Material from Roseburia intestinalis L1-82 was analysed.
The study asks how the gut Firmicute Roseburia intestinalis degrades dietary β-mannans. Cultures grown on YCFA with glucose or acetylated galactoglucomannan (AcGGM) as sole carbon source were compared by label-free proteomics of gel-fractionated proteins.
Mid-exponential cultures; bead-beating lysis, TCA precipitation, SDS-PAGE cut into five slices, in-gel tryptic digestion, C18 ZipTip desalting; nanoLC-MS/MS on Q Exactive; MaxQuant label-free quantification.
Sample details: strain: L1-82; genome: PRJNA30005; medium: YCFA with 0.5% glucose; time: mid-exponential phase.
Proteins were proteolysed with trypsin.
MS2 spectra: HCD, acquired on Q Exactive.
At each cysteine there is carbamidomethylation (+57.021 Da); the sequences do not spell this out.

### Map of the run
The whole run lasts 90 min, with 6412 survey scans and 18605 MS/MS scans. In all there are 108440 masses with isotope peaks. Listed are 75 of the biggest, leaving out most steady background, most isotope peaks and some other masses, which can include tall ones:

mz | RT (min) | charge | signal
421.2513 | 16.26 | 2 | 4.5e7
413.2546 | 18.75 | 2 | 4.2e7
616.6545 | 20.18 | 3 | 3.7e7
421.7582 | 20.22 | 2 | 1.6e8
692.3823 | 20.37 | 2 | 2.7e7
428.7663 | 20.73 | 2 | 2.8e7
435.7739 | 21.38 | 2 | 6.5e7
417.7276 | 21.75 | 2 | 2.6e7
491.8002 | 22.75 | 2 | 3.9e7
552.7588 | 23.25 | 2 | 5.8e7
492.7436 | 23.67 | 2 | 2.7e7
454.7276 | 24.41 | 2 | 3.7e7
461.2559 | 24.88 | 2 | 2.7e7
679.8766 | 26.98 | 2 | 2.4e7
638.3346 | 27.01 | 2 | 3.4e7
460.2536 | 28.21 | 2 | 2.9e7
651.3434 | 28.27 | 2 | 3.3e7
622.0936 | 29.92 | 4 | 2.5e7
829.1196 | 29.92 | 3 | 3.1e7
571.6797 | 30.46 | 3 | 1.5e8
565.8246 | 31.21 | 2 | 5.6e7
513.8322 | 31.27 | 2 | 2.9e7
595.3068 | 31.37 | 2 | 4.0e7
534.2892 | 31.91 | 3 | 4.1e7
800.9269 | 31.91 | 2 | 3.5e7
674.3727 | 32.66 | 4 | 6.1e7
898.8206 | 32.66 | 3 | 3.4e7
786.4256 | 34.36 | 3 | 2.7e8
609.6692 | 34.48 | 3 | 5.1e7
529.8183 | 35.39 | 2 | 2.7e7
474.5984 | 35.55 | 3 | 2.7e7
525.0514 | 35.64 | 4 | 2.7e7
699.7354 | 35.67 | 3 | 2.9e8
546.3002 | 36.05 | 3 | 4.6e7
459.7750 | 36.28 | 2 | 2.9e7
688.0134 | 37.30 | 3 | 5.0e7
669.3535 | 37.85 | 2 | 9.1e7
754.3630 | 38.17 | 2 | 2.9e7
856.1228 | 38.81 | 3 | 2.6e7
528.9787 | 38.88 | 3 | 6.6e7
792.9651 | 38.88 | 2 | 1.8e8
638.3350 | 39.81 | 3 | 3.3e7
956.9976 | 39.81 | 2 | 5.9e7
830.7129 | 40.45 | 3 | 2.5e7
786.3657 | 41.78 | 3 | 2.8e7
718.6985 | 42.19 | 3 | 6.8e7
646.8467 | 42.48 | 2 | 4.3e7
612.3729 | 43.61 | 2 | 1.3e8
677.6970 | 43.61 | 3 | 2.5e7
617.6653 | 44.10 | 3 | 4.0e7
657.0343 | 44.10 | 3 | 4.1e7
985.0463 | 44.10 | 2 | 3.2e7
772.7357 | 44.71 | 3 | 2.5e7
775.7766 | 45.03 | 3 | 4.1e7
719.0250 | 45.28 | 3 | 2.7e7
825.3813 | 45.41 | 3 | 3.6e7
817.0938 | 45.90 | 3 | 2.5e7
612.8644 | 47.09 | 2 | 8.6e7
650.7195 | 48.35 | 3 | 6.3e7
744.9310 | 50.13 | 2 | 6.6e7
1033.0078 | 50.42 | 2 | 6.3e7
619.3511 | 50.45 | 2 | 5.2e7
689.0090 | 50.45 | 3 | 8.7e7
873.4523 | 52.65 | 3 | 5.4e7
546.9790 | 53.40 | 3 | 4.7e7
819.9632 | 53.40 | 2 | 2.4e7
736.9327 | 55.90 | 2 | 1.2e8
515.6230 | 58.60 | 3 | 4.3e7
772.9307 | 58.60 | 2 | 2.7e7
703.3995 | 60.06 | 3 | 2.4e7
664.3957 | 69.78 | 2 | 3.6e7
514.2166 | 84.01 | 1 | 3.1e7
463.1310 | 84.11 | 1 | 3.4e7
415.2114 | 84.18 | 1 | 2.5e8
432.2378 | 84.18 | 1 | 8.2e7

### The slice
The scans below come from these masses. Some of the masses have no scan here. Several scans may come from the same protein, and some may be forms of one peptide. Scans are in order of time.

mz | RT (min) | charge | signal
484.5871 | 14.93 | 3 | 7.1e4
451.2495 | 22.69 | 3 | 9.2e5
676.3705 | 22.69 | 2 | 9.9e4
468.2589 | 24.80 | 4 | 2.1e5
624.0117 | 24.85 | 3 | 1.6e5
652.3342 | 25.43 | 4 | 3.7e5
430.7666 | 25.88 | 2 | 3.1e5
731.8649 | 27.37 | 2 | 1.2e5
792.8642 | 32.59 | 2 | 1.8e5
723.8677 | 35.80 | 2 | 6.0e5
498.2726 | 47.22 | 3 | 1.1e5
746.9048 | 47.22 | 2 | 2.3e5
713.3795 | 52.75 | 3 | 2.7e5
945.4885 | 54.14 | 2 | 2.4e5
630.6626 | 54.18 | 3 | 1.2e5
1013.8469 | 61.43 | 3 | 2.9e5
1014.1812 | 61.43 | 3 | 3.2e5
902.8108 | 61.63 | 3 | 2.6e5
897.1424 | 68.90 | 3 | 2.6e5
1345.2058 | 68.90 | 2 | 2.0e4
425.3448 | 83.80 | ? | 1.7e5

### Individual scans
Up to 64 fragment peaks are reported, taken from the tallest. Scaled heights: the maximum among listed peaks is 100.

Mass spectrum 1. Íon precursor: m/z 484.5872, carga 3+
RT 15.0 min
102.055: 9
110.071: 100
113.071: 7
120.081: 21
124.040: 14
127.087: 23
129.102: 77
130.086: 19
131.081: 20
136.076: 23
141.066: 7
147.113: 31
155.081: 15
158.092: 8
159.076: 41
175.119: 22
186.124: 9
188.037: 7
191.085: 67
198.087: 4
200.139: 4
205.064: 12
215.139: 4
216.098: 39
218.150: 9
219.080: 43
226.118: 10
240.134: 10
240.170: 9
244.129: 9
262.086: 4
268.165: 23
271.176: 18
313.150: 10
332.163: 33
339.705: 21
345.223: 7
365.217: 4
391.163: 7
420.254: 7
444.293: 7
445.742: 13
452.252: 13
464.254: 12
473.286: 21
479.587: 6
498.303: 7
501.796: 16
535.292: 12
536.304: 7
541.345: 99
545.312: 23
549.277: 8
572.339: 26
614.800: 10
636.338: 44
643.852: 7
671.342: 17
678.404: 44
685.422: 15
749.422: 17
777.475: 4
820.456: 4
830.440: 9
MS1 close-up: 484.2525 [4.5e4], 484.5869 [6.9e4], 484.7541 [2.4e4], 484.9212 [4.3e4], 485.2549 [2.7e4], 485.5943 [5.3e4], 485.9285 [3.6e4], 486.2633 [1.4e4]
Top candidate: TGGM[Oxidation]SGPAVHPVAVR
Chance of being right: 99%
Runners-up: none
Identified fragments: immonium H 110.07, y5 541.35, y6 678.40, b2 159.08, b3 216.10, int(GP-CO) 127.09, int(PAV) 268.17, y11^2 545.31, y1 175.12, y6^2 339.71, y9^2 473.29, a2 131.08, y5^2 271.18, y10^2 501.80, int(GP) 155.08, int(GM[Oxidation]) 205.06, int(SGPA) 313.15, int(GPA) 226.12, y1-NH3 158.09, y4 444.29, y11-H2O^2 536.30, y3 345.22, b2-H2O 141.07, b3-H2O 198.09, y7 777.48, int(GGM[Oxidation]) 262.09

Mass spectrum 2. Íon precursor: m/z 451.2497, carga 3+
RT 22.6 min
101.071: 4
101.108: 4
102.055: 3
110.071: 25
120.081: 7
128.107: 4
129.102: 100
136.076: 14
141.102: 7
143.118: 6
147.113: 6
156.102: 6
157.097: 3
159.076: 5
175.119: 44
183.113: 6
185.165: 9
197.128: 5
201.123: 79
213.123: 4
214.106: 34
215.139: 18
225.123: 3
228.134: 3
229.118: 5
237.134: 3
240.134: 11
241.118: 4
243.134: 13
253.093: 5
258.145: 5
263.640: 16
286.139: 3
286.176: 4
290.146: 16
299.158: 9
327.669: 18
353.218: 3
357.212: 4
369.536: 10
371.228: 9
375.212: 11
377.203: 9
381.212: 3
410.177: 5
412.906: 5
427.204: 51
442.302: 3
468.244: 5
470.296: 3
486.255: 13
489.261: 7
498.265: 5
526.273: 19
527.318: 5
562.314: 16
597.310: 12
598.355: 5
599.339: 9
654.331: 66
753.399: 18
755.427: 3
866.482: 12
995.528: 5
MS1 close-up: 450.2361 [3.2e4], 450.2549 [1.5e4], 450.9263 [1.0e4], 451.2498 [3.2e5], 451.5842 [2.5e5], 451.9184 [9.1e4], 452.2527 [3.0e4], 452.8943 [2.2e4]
Top candidate: DIKELVGAVHDR
Chance of being right: 99%
Runners-up: none
Identified fragments: int(VG-CO) 129.10, a2 201.12, y6 654.33, y3 427.20, y1 175.12, y3^2 214.11, immonium H 110.07, y4 526.27, int(EL-CO) 215.14, y7 753.40, y6^2 327.67, y2 290.15, y10^2 562.31, y4^2 263.64, b4 486.26, int(EL) 243.13, y8 866.48, y5 597.31, y10^3 375.21, int(KE-H2O) 240.13, y7^2 377.20, int(IKE) 371.23, b5 599.34, y5^2 299.16, y9-H2O^2 489.26, y9^2 498.27, y9 995.53, b2 229.12, int(KE) 258.15, y11^3 412.91, y3-NH3 410.18, int(HD) 253.09, b4-H2O 468.24, b3 357.21, immonium K 101.11, int(VH) 237.13, immonium E 102.06, int(VGA) 228.13, int(IKE-H2O) 353.22, b7 755.43, int(VG) 157.10, int(KELV) 470.30, int(EL-H2O) 225.12

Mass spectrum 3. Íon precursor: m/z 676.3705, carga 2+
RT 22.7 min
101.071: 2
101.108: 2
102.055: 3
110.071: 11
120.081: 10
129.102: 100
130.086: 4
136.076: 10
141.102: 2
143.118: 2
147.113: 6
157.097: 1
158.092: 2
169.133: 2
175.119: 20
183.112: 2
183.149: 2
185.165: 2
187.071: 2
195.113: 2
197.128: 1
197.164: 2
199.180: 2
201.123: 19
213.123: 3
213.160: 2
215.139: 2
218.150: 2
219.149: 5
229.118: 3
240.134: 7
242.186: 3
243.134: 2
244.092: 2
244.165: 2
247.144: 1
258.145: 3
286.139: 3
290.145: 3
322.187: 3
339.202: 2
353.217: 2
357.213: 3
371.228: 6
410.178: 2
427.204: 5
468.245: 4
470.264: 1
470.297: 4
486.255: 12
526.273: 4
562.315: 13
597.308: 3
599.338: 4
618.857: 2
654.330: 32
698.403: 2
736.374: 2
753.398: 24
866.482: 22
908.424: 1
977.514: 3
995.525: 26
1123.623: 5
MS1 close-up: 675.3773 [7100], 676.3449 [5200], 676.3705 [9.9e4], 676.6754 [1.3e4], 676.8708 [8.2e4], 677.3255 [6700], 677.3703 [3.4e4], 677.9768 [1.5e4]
The same neutral mass as scan 2, in a different charge state and at about the same time. The peaks in common include that scan's y3, y4, y5, y6, y7, y8, y9 and y10^2.
Top candidate: DIKELVGAVHDR
Chance of being right: 99%
Runners-up: none
Identified fragments: int(VG-CO) 129.10, y6 654.33, y9 995.53, y7 753.40, y8 866.48, y1 175.12, a2 201.12, y10^2 562.32, b4 486.26, immonium H 110.07, int(KE-H2O) 240.13, int(IKE) 371.23, y10 1123.62, y3 427.20, b4-H2O 468.25, b5 599.34, int(KELV) 470.30, y4 526.27, int(KE) 258.15, int(IK) 242.19, y2 290.15, y5 597.31, b3 357.21, b2 229.12, y9-H2O 977.51, immonium E 102.06, int(IKE-H2O) 353.22, y1-NH3 158.09, immonium K 101.11, int(EL) 243.13, y3-NH3 410.18, b6 698.40, y7-NH3 736.37, int(LV-CO) 185.17, int(EL-CO) 215.14, b3-H2O 339.20, y11^2 618.86, int(LV) 213.16, int(VG) 157.10

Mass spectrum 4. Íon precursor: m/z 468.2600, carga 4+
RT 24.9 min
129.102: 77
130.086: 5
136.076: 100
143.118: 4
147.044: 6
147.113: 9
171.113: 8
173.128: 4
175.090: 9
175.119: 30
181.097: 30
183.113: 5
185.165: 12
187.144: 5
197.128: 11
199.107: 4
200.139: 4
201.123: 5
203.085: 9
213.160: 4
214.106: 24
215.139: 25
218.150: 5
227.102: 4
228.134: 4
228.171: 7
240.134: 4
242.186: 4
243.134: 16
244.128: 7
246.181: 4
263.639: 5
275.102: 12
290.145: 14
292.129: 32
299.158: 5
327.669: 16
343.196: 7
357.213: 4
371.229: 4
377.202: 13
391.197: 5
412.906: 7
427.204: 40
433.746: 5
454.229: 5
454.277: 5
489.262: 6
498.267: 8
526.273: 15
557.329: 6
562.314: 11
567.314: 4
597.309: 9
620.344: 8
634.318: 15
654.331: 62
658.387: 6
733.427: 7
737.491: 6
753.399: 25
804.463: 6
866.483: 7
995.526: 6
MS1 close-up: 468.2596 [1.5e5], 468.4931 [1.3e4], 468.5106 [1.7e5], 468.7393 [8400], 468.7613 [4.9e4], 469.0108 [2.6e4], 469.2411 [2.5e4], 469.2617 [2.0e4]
Relative to scan 2, the neutral mass is about 518.28 Da heavier. Recurring here: that scan's y6^2, y7, y7^2, y8, y9, y9^2, y10^2 and y11^3.
Top candidate: YQVKDIKELVGAVHDR
Chance of being right: 99%
Runners-up: none
Identified fragments: immonium Y 136.08, y6 654.33, y3 427.20, b2 292.13, y1 175.12, y7 753.40, int(EL-CO) 215.14, y3^2 214.11, y6^2 327.67, int(EL) 243.13, b5 634.32, y4 526.27, y2 290.15, y7^2 377.20, b2-NH3 275.10, int(LV-CO) 185.17, y10^2 562.31, y5 597.31, int(AV) 171.11, y9^2 498.27, int(KD) 244.13, int(VK) 228.17, int(VKD) 343.20, y8 866.48, y11^3 412.91, y9-H2O^2 489.26, y9 995.53, y5^2 299.16, y4^2 263.64, y8^2 433.75, b3 391.20, int(KDI) 357.21, int(IK) 242.19, int(AV-CO) 143.12, int(QV-CO) 200.14, int(IKE) 371.23, int(LV) 213.16, int(QV) 228.13

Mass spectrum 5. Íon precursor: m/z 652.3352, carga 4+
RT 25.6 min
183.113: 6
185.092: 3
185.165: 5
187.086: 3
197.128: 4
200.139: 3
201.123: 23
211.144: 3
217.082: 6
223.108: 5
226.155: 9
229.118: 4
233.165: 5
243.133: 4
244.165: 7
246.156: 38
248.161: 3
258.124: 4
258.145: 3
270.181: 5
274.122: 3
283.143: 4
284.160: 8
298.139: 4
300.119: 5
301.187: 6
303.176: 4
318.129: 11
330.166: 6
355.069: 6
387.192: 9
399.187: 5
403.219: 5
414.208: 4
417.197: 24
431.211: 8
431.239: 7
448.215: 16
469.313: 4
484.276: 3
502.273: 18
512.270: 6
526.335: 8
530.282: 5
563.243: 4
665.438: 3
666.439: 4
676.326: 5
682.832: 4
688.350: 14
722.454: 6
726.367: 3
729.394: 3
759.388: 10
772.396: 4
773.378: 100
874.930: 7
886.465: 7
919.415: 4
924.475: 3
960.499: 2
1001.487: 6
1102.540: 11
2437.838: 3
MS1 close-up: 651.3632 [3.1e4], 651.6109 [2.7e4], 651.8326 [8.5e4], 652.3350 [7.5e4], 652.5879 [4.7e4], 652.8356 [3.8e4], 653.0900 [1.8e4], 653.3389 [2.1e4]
Top candidate: KYEEIGGIVHTHSPEAVAWAQAGR
Chance of being right: 90%
Runners-up: none
Identified fragments: y5 502.27, y6 688.35, y7 759.39, y4 431.24, b16^2 874.93, y22^3 772.40, y3 303.18, y4-NH3 414.21, b13^2 726.37, b17^2 924.48

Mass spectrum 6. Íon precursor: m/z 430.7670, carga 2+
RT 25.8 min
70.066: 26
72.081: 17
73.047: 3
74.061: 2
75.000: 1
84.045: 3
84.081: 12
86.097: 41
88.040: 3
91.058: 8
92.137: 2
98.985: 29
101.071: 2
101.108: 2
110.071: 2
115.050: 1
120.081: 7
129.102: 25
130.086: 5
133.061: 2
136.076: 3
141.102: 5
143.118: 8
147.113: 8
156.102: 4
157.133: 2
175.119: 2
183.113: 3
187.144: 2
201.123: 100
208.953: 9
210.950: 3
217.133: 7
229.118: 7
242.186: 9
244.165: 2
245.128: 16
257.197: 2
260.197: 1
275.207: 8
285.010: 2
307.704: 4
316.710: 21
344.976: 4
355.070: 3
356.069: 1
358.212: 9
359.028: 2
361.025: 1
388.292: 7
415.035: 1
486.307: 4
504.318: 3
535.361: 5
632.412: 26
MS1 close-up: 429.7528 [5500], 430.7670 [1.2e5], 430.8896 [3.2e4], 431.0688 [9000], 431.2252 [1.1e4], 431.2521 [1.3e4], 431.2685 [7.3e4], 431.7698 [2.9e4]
Top candidate: DIPFLKK
Chance of being right: 95%
Runners-up: none
Identified fragments: a2 201.12, immonium L/I 86.10, y5 632.41, immonium P 70.07, y1-H2O 129.10, y5^2 316.71, int(PF) 245.13, immonium K-NH3 84.08, int(IPF) 358.21, int(LK) 242.19, y1 147.11, y2 275.21, int(PF-CO) 217.13, b2 229.12, immonium F 120.08, y3 388.29, y4 535.36, y1-NH3 130.09, int(PFLK) 486.31, a1 88.04, y2-H2O 257.20, immonium K 101.11

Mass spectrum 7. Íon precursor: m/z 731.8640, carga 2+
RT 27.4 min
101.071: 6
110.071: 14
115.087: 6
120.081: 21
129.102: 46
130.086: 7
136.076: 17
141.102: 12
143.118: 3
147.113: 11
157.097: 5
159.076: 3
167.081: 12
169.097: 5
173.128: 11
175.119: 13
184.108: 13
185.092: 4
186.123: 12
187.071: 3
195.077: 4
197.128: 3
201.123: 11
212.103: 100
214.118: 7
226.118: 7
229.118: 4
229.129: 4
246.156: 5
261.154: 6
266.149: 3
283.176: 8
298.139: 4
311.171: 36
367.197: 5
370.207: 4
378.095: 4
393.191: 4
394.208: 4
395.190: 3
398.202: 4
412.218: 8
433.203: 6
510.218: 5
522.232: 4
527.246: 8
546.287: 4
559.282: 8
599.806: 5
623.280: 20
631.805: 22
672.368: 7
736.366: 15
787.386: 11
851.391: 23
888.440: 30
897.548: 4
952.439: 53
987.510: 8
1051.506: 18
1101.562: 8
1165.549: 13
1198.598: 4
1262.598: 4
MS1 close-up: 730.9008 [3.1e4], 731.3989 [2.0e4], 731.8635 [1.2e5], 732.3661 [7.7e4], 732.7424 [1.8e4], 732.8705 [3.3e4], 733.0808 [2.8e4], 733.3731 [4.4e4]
Top candidate: LSPNVTDITEM[Oxidation]AR
Chance of being right: 99%
Runners-up: none
Identified fragments: y8 952.44, int(PNV) 311.17, y8-CH4SO 888.44, y7 851.39, y11^2 631.81, y5 623.28, y9 1051.51, y6 736.37, y1 175.12, y10 1165.55, b2 201.12, a2 173.13, int(PNVTD) 527.25, y9-CH4SO 987.51, y5-CH4SO 559.28, b4 412.22, y6-CH4SO 672.37, y2 246.16, y11-CH4SO^2 599.81, y3 393.19, y2-NH3 229.13, b4-H2O 394.21, int(SPNV) 398.20, y4 522.23, y11 1262.60, y11-CH4SO 1198.60, b4-NH3 395.19

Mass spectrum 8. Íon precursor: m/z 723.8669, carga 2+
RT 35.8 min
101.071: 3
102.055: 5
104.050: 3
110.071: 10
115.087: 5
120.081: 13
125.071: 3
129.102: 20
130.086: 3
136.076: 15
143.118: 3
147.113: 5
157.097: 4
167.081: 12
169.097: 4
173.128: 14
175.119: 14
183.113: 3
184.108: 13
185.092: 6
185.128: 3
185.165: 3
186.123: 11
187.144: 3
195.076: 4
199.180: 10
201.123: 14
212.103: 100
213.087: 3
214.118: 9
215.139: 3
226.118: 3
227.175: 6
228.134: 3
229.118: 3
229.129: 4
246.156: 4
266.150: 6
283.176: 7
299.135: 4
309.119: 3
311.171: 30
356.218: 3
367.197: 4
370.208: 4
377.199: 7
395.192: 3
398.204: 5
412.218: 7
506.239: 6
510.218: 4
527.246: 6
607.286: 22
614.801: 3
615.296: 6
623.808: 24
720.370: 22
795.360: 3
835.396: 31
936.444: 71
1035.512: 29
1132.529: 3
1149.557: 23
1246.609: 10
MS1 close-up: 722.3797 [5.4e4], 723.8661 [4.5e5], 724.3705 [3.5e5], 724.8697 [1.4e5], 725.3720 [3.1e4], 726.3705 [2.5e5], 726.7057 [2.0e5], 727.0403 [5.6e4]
Compared with scan 7, the neutral mass is about 15.99 Da lighter. The peaks in common include scan 7's b2, b4, y1 and y2. Moved by the same mass: scan 7's y3 to 377.20, y4 to 506.24, y5 to 607.29, y6 to 720.37, y7 to 835.40.
Top candidate: LSPNVTDITEMAR
Chance of being right: 99%
Runners-up: none
Identified fragments: int(PN) 212.10, y8 936.44, y7 835.40, int(PNV) 311.17, y9 1035.51, y11^2 623.81, y10 1149.56, y6 720.37, y5 607.29, y1 175.12, a2 173.13, b2 201.12, int(PN-CO) 184.11, int(SP-H2O) 167.08, int(NV-CO) 186.12, y11 1246.61, int(NV) 214.12, y3 377.20, b4 412.22, int(PNVTD) 527.25, int(SP) 185.09, y11-NH3^2 615.30, y4 506.24, immonium E 102.06, int(SPNV) 398.20, y2 246.16, int(SPN) 299.14, y2-NH3 229.13, int(SP-CO) 157.10, b4-NH3 395.19, y11-H2O^2 614.80, int(DI) 229.12, y10-NH3 1132.53, int(IT-CO) 187.14, int(IT) 215.14, b2-H2O 183.11

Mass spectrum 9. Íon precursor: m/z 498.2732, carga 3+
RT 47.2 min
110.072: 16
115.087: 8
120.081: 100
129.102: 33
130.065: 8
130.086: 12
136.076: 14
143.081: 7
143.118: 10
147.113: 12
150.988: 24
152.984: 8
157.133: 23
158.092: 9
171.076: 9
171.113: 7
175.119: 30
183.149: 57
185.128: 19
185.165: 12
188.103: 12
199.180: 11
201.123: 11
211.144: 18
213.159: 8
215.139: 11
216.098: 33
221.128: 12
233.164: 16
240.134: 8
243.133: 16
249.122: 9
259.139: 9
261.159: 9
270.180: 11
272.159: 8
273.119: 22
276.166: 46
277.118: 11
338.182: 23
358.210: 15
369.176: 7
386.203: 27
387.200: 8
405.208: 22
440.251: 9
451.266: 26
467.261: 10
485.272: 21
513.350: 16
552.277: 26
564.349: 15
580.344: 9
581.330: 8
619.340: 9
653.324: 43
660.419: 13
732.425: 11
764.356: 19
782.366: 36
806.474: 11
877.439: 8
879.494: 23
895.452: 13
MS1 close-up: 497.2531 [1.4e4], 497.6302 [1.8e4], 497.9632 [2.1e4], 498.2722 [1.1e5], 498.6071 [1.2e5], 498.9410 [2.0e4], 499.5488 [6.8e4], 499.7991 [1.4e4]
Top candidate: NTGLVIIETFETR
Chance of being right: 99%
Runners-up: none
Identified fragments: immonium F 120.08, y2 276.17, y5 653.32, y6 782.37, b2 216.10, y1 175.12, b4 386.20, y4 552.28, b3 273.12, y3 405.21, b5 485.27, y6-H2O 764.36, int(IE) 243.13, a4 358.21, y7 895.45, int(TF-CO) 221.13, a2 188.10, int(LV-CO) 185.17, int(FE) 277.12, int(IE-CO) 215.14, int(GLV) 270.18, b5-H2O 467.26, int(GL-CO) 143.12, y2-NH3 259.14, y1-NH3 158.09, int(TF) 249.12, b6-H2O 580.34, int(TGL) 272.16, int(LV) 213.16, y7-H2O 877.44, b6-NH3 581.33, y3-H2O 387.20, int(GL) 171.11, b4-NH3 369.18

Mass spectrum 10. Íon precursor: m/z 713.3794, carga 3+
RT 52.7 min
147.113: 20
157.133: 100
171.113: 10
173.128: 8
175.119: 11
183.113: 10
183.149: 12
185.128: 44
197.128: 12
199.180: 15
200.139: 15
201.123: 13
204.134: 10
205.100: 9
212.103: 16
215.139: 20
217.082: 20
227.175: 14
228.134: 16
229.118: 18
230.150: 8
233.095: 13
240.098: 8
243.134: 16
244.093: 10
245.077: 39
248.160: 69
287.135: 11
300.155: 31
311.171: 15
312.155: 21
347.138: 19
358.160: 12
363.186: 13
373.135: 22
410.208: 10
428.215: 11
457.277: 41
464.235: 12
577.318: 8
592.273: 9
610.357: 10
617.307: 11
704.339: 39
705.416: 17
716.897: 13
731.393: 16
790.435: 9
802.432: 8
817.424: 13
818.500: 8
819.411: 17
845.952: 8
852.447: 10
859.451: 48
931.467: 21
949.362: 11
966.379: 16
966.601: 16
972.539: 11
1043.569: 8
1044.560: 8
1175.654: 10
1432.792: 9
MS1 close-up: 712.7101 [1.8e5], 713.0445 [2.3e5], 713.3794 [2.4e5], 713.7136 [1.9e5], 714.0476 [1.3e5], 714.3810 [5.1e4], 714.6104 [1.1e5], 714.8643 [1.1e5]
Top candidate: LADQPVDLLEINISCPNVK
Chance of being right: 99%
Runners-up: none
Identified fragments: a2 157.13, b2 185.13, y4 457.28, y6 704.34, b3 300.16, y8 931.47, int(PVD) 312.16, y1 147.11, int(PNV) 311.17, y7 817.42, y5 617.31, b4 428.22, b8 852.45, y9 1044.56

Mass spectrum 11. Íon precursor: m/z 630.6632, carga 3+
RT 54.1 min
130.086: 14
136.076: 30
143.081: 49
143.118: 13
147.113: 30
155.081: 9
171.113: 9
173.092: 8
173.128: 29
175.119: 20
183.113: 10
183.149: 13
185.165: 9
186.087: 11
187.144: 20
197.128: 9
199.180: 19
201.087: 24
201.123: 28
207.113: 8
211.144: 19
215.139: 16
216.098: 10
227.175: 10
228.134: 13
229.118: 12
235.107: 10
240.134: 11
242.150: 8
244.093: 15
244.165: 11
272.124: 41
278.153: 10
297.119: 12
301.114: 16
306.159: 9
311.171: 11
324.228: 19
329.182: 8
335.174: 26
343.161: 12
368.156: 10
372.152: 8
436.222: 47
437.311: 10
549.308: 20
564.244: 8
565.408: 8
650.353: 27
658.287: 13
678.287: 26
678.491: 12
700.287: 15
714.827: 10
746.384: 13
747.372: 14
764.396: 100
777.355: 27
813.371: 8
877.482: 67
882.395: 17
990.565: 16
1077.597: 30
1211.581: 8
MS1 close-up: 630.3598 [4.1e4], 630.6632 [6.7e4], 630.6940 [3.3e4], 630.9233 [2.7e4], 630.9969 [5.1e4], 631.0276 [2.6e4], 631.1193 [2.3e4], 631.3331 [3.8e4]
Top candidate: AAEAGGADGLSLINTLTGMK
Chance of being right: 99%
Runners-up: none
Identified fragments: y7 764.40, y8 877.48, b2 143.08, y4 436.22, b3 272.12, y1 147.11, y10 1077.60, int(LS-CO) 173.13, int(LS) 201.12, y6 650.35, y3 335.17, int(AE) 201.09, int(TL-CO) 187.14, y5 549.31, int(LI-CO) 199.18, b11-H2O 882.40, y9 990.57, int(TL) 215.14, int(GGAD) 301.11, b9 700.29, int(GAD) 244.09, y7-NH3 747.37, y1-NH3 130.09, int(GL-CO) 143.12, y7-H2O 746.38, int(IN) 228.13, b4 343.16, int(AGG) 186.09, int(INT-H2O) 311.17, int(NT) 216.10, int(LI) 227.18, int(LS-H2O) 183.11, y2 278.15, int(TL-H2O) 197.13, int(GL) 171.11, int(INT) 329.18, int(AE-CO) 173.09, b10 813.37

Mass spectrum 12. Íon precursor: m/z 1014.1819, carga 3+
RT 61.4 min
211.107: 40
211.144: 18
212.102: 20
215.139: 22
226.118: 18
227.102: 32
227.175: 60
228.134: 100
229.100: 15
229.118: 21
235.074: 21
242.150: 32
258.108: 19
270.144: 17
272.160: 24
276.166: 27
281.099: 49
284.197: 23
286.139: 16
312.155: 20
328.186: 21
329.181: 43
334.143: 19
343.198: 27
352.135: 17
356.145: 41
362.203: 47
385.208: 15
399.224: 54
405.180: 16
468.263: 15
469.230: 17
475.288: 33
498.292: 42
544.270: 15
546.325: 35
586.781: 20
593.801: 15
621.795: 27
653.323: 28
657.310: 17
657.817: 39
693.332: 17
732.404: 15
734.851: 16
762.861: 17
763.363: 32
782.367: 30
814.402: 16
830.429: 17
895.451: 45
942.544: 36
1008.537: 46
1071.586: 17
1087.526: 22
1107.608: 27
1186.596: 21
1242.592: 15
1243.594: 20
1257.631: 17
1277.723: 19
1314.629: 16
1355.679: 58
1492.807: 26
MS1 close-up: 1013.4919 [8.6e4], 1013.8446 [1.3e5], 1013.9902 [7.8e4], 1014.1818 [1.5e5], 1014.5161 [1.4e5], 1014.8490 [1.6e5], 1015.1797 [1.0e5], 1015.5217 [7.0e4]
Top candidate: NLTPEEIEEAYEKNTGLVIIETFETR at M+2
Chance of being right: 90%
Runners-up: none
Identified fragments: b2 228.13, y23^2 1355.68, y8 1008.54, y7 895.45, b3 329.18, int(PEE) 356.15, b2-NH3 211.11, y6 782.37, y5 653.32, y2 276.17, y9 1107.61, y13 1492.81, int(TGL) 272.16, b3-NH3 312.16, y11 1277.72, int(PEEI) 469.23

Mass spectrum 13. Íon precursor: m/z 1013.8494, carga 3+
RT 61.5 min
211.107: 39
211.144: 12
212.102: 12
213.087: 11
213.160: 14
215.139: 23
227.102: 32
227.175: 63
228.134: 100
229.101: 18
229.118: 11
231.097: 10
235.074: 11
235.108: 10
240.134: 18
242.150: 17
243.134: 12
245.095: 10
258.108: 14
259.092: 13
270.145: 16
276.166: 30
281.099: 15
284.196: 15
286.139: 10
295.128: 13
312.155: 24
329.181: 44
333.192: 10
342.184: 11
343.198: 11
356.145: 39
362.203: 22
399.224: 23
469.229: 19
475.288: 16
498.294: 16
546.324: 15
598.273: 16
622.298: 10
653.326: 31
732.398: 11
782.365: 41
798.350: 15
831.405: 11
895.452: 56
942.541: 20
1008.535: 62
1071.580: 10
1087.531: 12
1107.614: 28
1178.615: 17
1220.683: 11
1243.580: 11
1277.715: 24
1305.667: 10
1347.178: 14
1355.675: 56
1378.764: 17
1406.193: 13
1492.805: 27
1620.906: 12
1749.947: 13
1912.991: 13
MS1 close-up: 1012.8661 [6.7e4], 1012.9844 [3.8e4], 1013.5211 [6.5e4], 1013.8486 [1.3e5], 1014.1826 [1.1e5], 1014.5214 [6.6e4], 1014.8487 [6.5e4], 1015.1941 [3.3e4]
Top candidate: NLTPEEIEEAYEKNTGLVIIETFETR at M+1
Chance of being right: 99%
Runners-up: none
Identified fragments: b2 228.13, int(II) 227.18, y8 1008.54, y7 895.45, y23^2 1355.68, b3 329.18, y6 782.37, int(PEE) 356.15, b2-NH3 211.11, int(PE) 227.10, y5 653.33, y2 276.17, y9 1107.61, y13 1492.81, y11 1277.72, b3-NH3 312.16, int(LT) 215.14, int(PEEI) 469.23, y12 1378.76, int(PEEIE) 598.27, int(LV) 213.16, y23-NH3^2 1347.18, int(EE) 259.09, y15 1749.95, y16 1912.99, y24^2 1406.19, y14 1620.91, int(EI) 243.13, y10 1220.68, int(ET-H2O) 213.09, int(AY) 235.11, int(ET) 231.10

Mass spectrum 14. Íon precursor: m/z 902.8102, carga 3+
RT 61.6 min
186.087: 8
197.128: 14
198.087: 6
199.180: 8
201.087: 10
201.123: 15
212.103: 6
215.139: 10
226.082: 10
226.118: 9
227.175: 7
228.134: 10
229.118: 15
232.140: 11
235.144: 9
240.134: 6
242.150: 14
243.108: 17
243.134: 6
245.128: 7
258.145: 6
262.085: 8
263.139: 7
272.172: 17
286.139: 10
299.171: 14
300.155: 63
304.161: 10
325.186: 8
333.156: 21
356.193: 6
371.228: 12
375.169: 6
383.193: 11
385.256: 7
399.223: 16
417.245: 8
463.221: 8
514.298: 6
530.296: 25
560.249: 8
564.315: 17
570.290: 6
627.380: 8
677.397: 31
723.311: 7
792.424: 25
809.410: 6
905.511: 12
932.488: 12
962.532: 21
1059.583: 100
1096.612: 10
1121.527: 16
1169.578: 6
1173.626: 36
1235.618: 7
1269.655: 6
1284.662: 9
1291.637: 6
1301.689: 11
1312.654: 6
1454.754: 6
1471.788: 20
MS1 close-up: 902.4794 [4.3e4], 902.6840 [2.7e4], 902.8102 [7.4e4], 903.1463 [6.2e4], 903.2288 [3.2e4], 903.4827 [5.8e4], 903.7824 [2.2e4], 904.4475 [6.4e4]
Top candidate: VAEVYGGM[Oxidation]LNAIGLQNPGIDLFIER at M+1
Chance of being right: 98%
Runners-up: none
Identified fragments: y9 1059.58, b3 300.16, y10 1173.63, y5 677.40, y9^2 530.30, y6 792.42, y8 962.53, y13 1471.79, y4 564.32, int(QN) 243.11, b4 399.22, b11 1121.53, int(EV-CO) 201.12, int(EV) 229.12, int(LNA) 299.17, int(LQ) 242.15, a4 371.23, y7 905.51, int(PGID) 383.19, y11 1301.69, int(GID) 286.14, int(LN) 228.13, int(IE-CO) 215.14, int(AE) 201.09, y2 304.16, int(VY-CO) 235.14, y11-NH3 1284.66, int(GGM[Oxidation]) 262.09, int(NA) 186.09, y3 417.25, int(AEVY) 463.22, int(VY) 263.14, int(M[Oxidation]LN) 375.17, b13 1291.64, int(IE) 243.13, int(LQN) 356.19, y13-NH3 1454.75, int(NP) 212.10

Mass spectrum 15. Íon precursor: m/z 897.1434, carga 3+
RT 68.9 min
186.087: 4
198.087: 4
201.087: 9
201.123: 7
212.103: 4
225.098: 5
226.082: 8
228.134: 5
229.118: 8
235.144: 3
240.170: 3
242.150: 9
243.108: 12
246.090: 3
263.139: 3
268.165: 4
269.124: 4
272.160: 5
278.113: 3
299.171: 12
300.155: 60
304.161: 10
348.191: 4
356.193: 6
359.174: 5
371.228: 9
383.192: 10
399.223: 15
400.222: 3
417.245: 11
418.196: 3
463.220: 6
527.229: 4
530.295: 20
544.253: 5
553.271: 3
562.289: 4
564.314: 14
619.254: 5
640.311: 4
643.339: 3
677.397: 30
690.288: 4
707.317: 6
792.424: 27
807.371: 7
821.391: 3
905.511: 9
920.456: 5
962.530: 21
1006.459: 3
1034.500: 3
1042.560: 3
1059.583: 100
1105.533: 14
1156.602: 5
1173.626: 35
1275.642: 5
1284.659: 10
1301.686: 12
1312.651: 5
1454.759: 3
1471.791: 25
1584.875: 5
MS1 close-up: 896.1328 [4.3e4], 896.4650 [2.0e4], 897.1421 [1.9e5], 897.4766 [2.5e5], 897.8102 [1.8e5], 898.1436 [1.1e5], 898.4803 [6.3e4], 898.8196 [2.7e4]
Top candidate: VAEVYGGMLNAIGLQNPGIDLFIER
Chance of being right: 99%
Runners-up: none
Identified fragments: y9 1059.58, b3 300.16, y10 1173.63, y5 677.40, y6 792.42, y13 1471.79, y8 962.53, y9^2 530.30, b4 399.22, b11 1105.53, y4 564.31, int(LNA) 299.17, int(QN) 243.11, y11 1301.69, y3 417.25, int(PGID) 383.19, y2 304.16, y11-NH3 1284.66, a4 371.23, y7 905.51, int(AE) 201.09, int(LQ) 242.15, int(EV) 229.12, int(EV-CO) 201.12, b8 807.37, int(AEVY) 463.22, int(LQN) 356.19, int(LN) 228.13, b9 920.46, y10-NH3 1156.60, y14 1584.88, int(MLN) 359.17, b13 1275.64, a3 272.16, int(NP) 212.10, int(PGI) 268.17, b5 562.29, int(NA) 186.09, int(NPG) 269.12, y9-NH3 1042.56, int(VY-CO) 235.14, y13-NH3 1454.76, int(GGM) 246.09, int(VY) 263.14, y3-NH3 400.22, b10 1034.50, int(YGG) 278.11

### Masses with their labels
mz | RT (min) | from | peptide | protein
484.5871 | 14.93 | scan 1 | TGGM[Oxidation]SGPAVHPVAVR | pyrD
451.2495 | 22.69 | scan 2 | DIKELVGAVHDR | pyrD
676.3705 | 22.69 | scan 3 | DIKELVGAVHDR | pyrD
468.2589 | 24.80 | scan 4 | YQVKDIKELVGAVHDR | pyrD
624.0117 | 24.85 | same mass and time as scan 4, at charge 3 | YQVKDIKELVGAVHDR | pyrD
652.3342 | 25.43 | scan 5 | KYEEIGGIVHTHSPEAVAWAQAGR | ulaF
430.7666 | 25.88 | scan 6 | DIPFLKK | pyrD
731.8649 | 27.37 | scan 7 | LSPNVTDITEM[Oxidation]AR | pyrD
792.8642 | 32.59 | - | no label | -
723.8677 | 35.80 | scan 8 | LSPNVTDITEMAR | pyrD
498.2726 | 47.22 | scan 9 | NTGLVIIETFETR | ulaF
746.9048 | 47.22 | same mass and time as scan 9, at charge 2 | NTGLVIIETFETR | ulaF
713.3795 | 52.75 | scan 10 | LADQPVDLLEINISCPNVK | pyrD
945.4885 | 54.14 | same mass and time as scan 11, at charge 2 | AAEAGGADGLSLINTLTGMK | pyrD
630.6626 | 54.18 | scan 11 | AAEAGGADGLSLINTLTGMK | pyrD
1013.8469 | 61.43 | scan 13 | NLTPEEIEEAYEKNTGLVIIETFETR at M+1 | ulaF
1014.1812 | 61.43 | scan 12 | NLTPEEIEEAYEKNTGLVIIETFETR at M+2 | ulaF
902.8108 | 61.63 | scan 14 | VAEVYGGM[Oxidation]LNAIGLQNPGIDLFIER at M+1 | pyrD
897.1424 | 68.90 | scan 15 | VAEVYGGMLNAIGLQNPGIDLFIER | pyrD
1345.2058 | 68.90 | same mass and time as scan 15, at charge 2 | VAEVYGGMLNAIGLQNPGIDLFIER | pyrD
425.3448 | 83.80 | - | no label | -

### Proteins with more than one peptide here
- Scans 1, 2, 3, 4, 6, 7, 8, 10, 11, 14 and 15: 8 peptides of Dihydroorotate dehydrogenase (pyrD, C7G705). These scans cover residues 59-90, 114-132, 164-196, 210-224 and 287-302 of its 302 residues.
- Scans 5, 9, 12 and 13: 3 peptides of L-ribulose-5-phosphate 4-epimerase (ulaF, C7GDL6). These scans cover residues 85-108 and 130-155 of its 231 residues.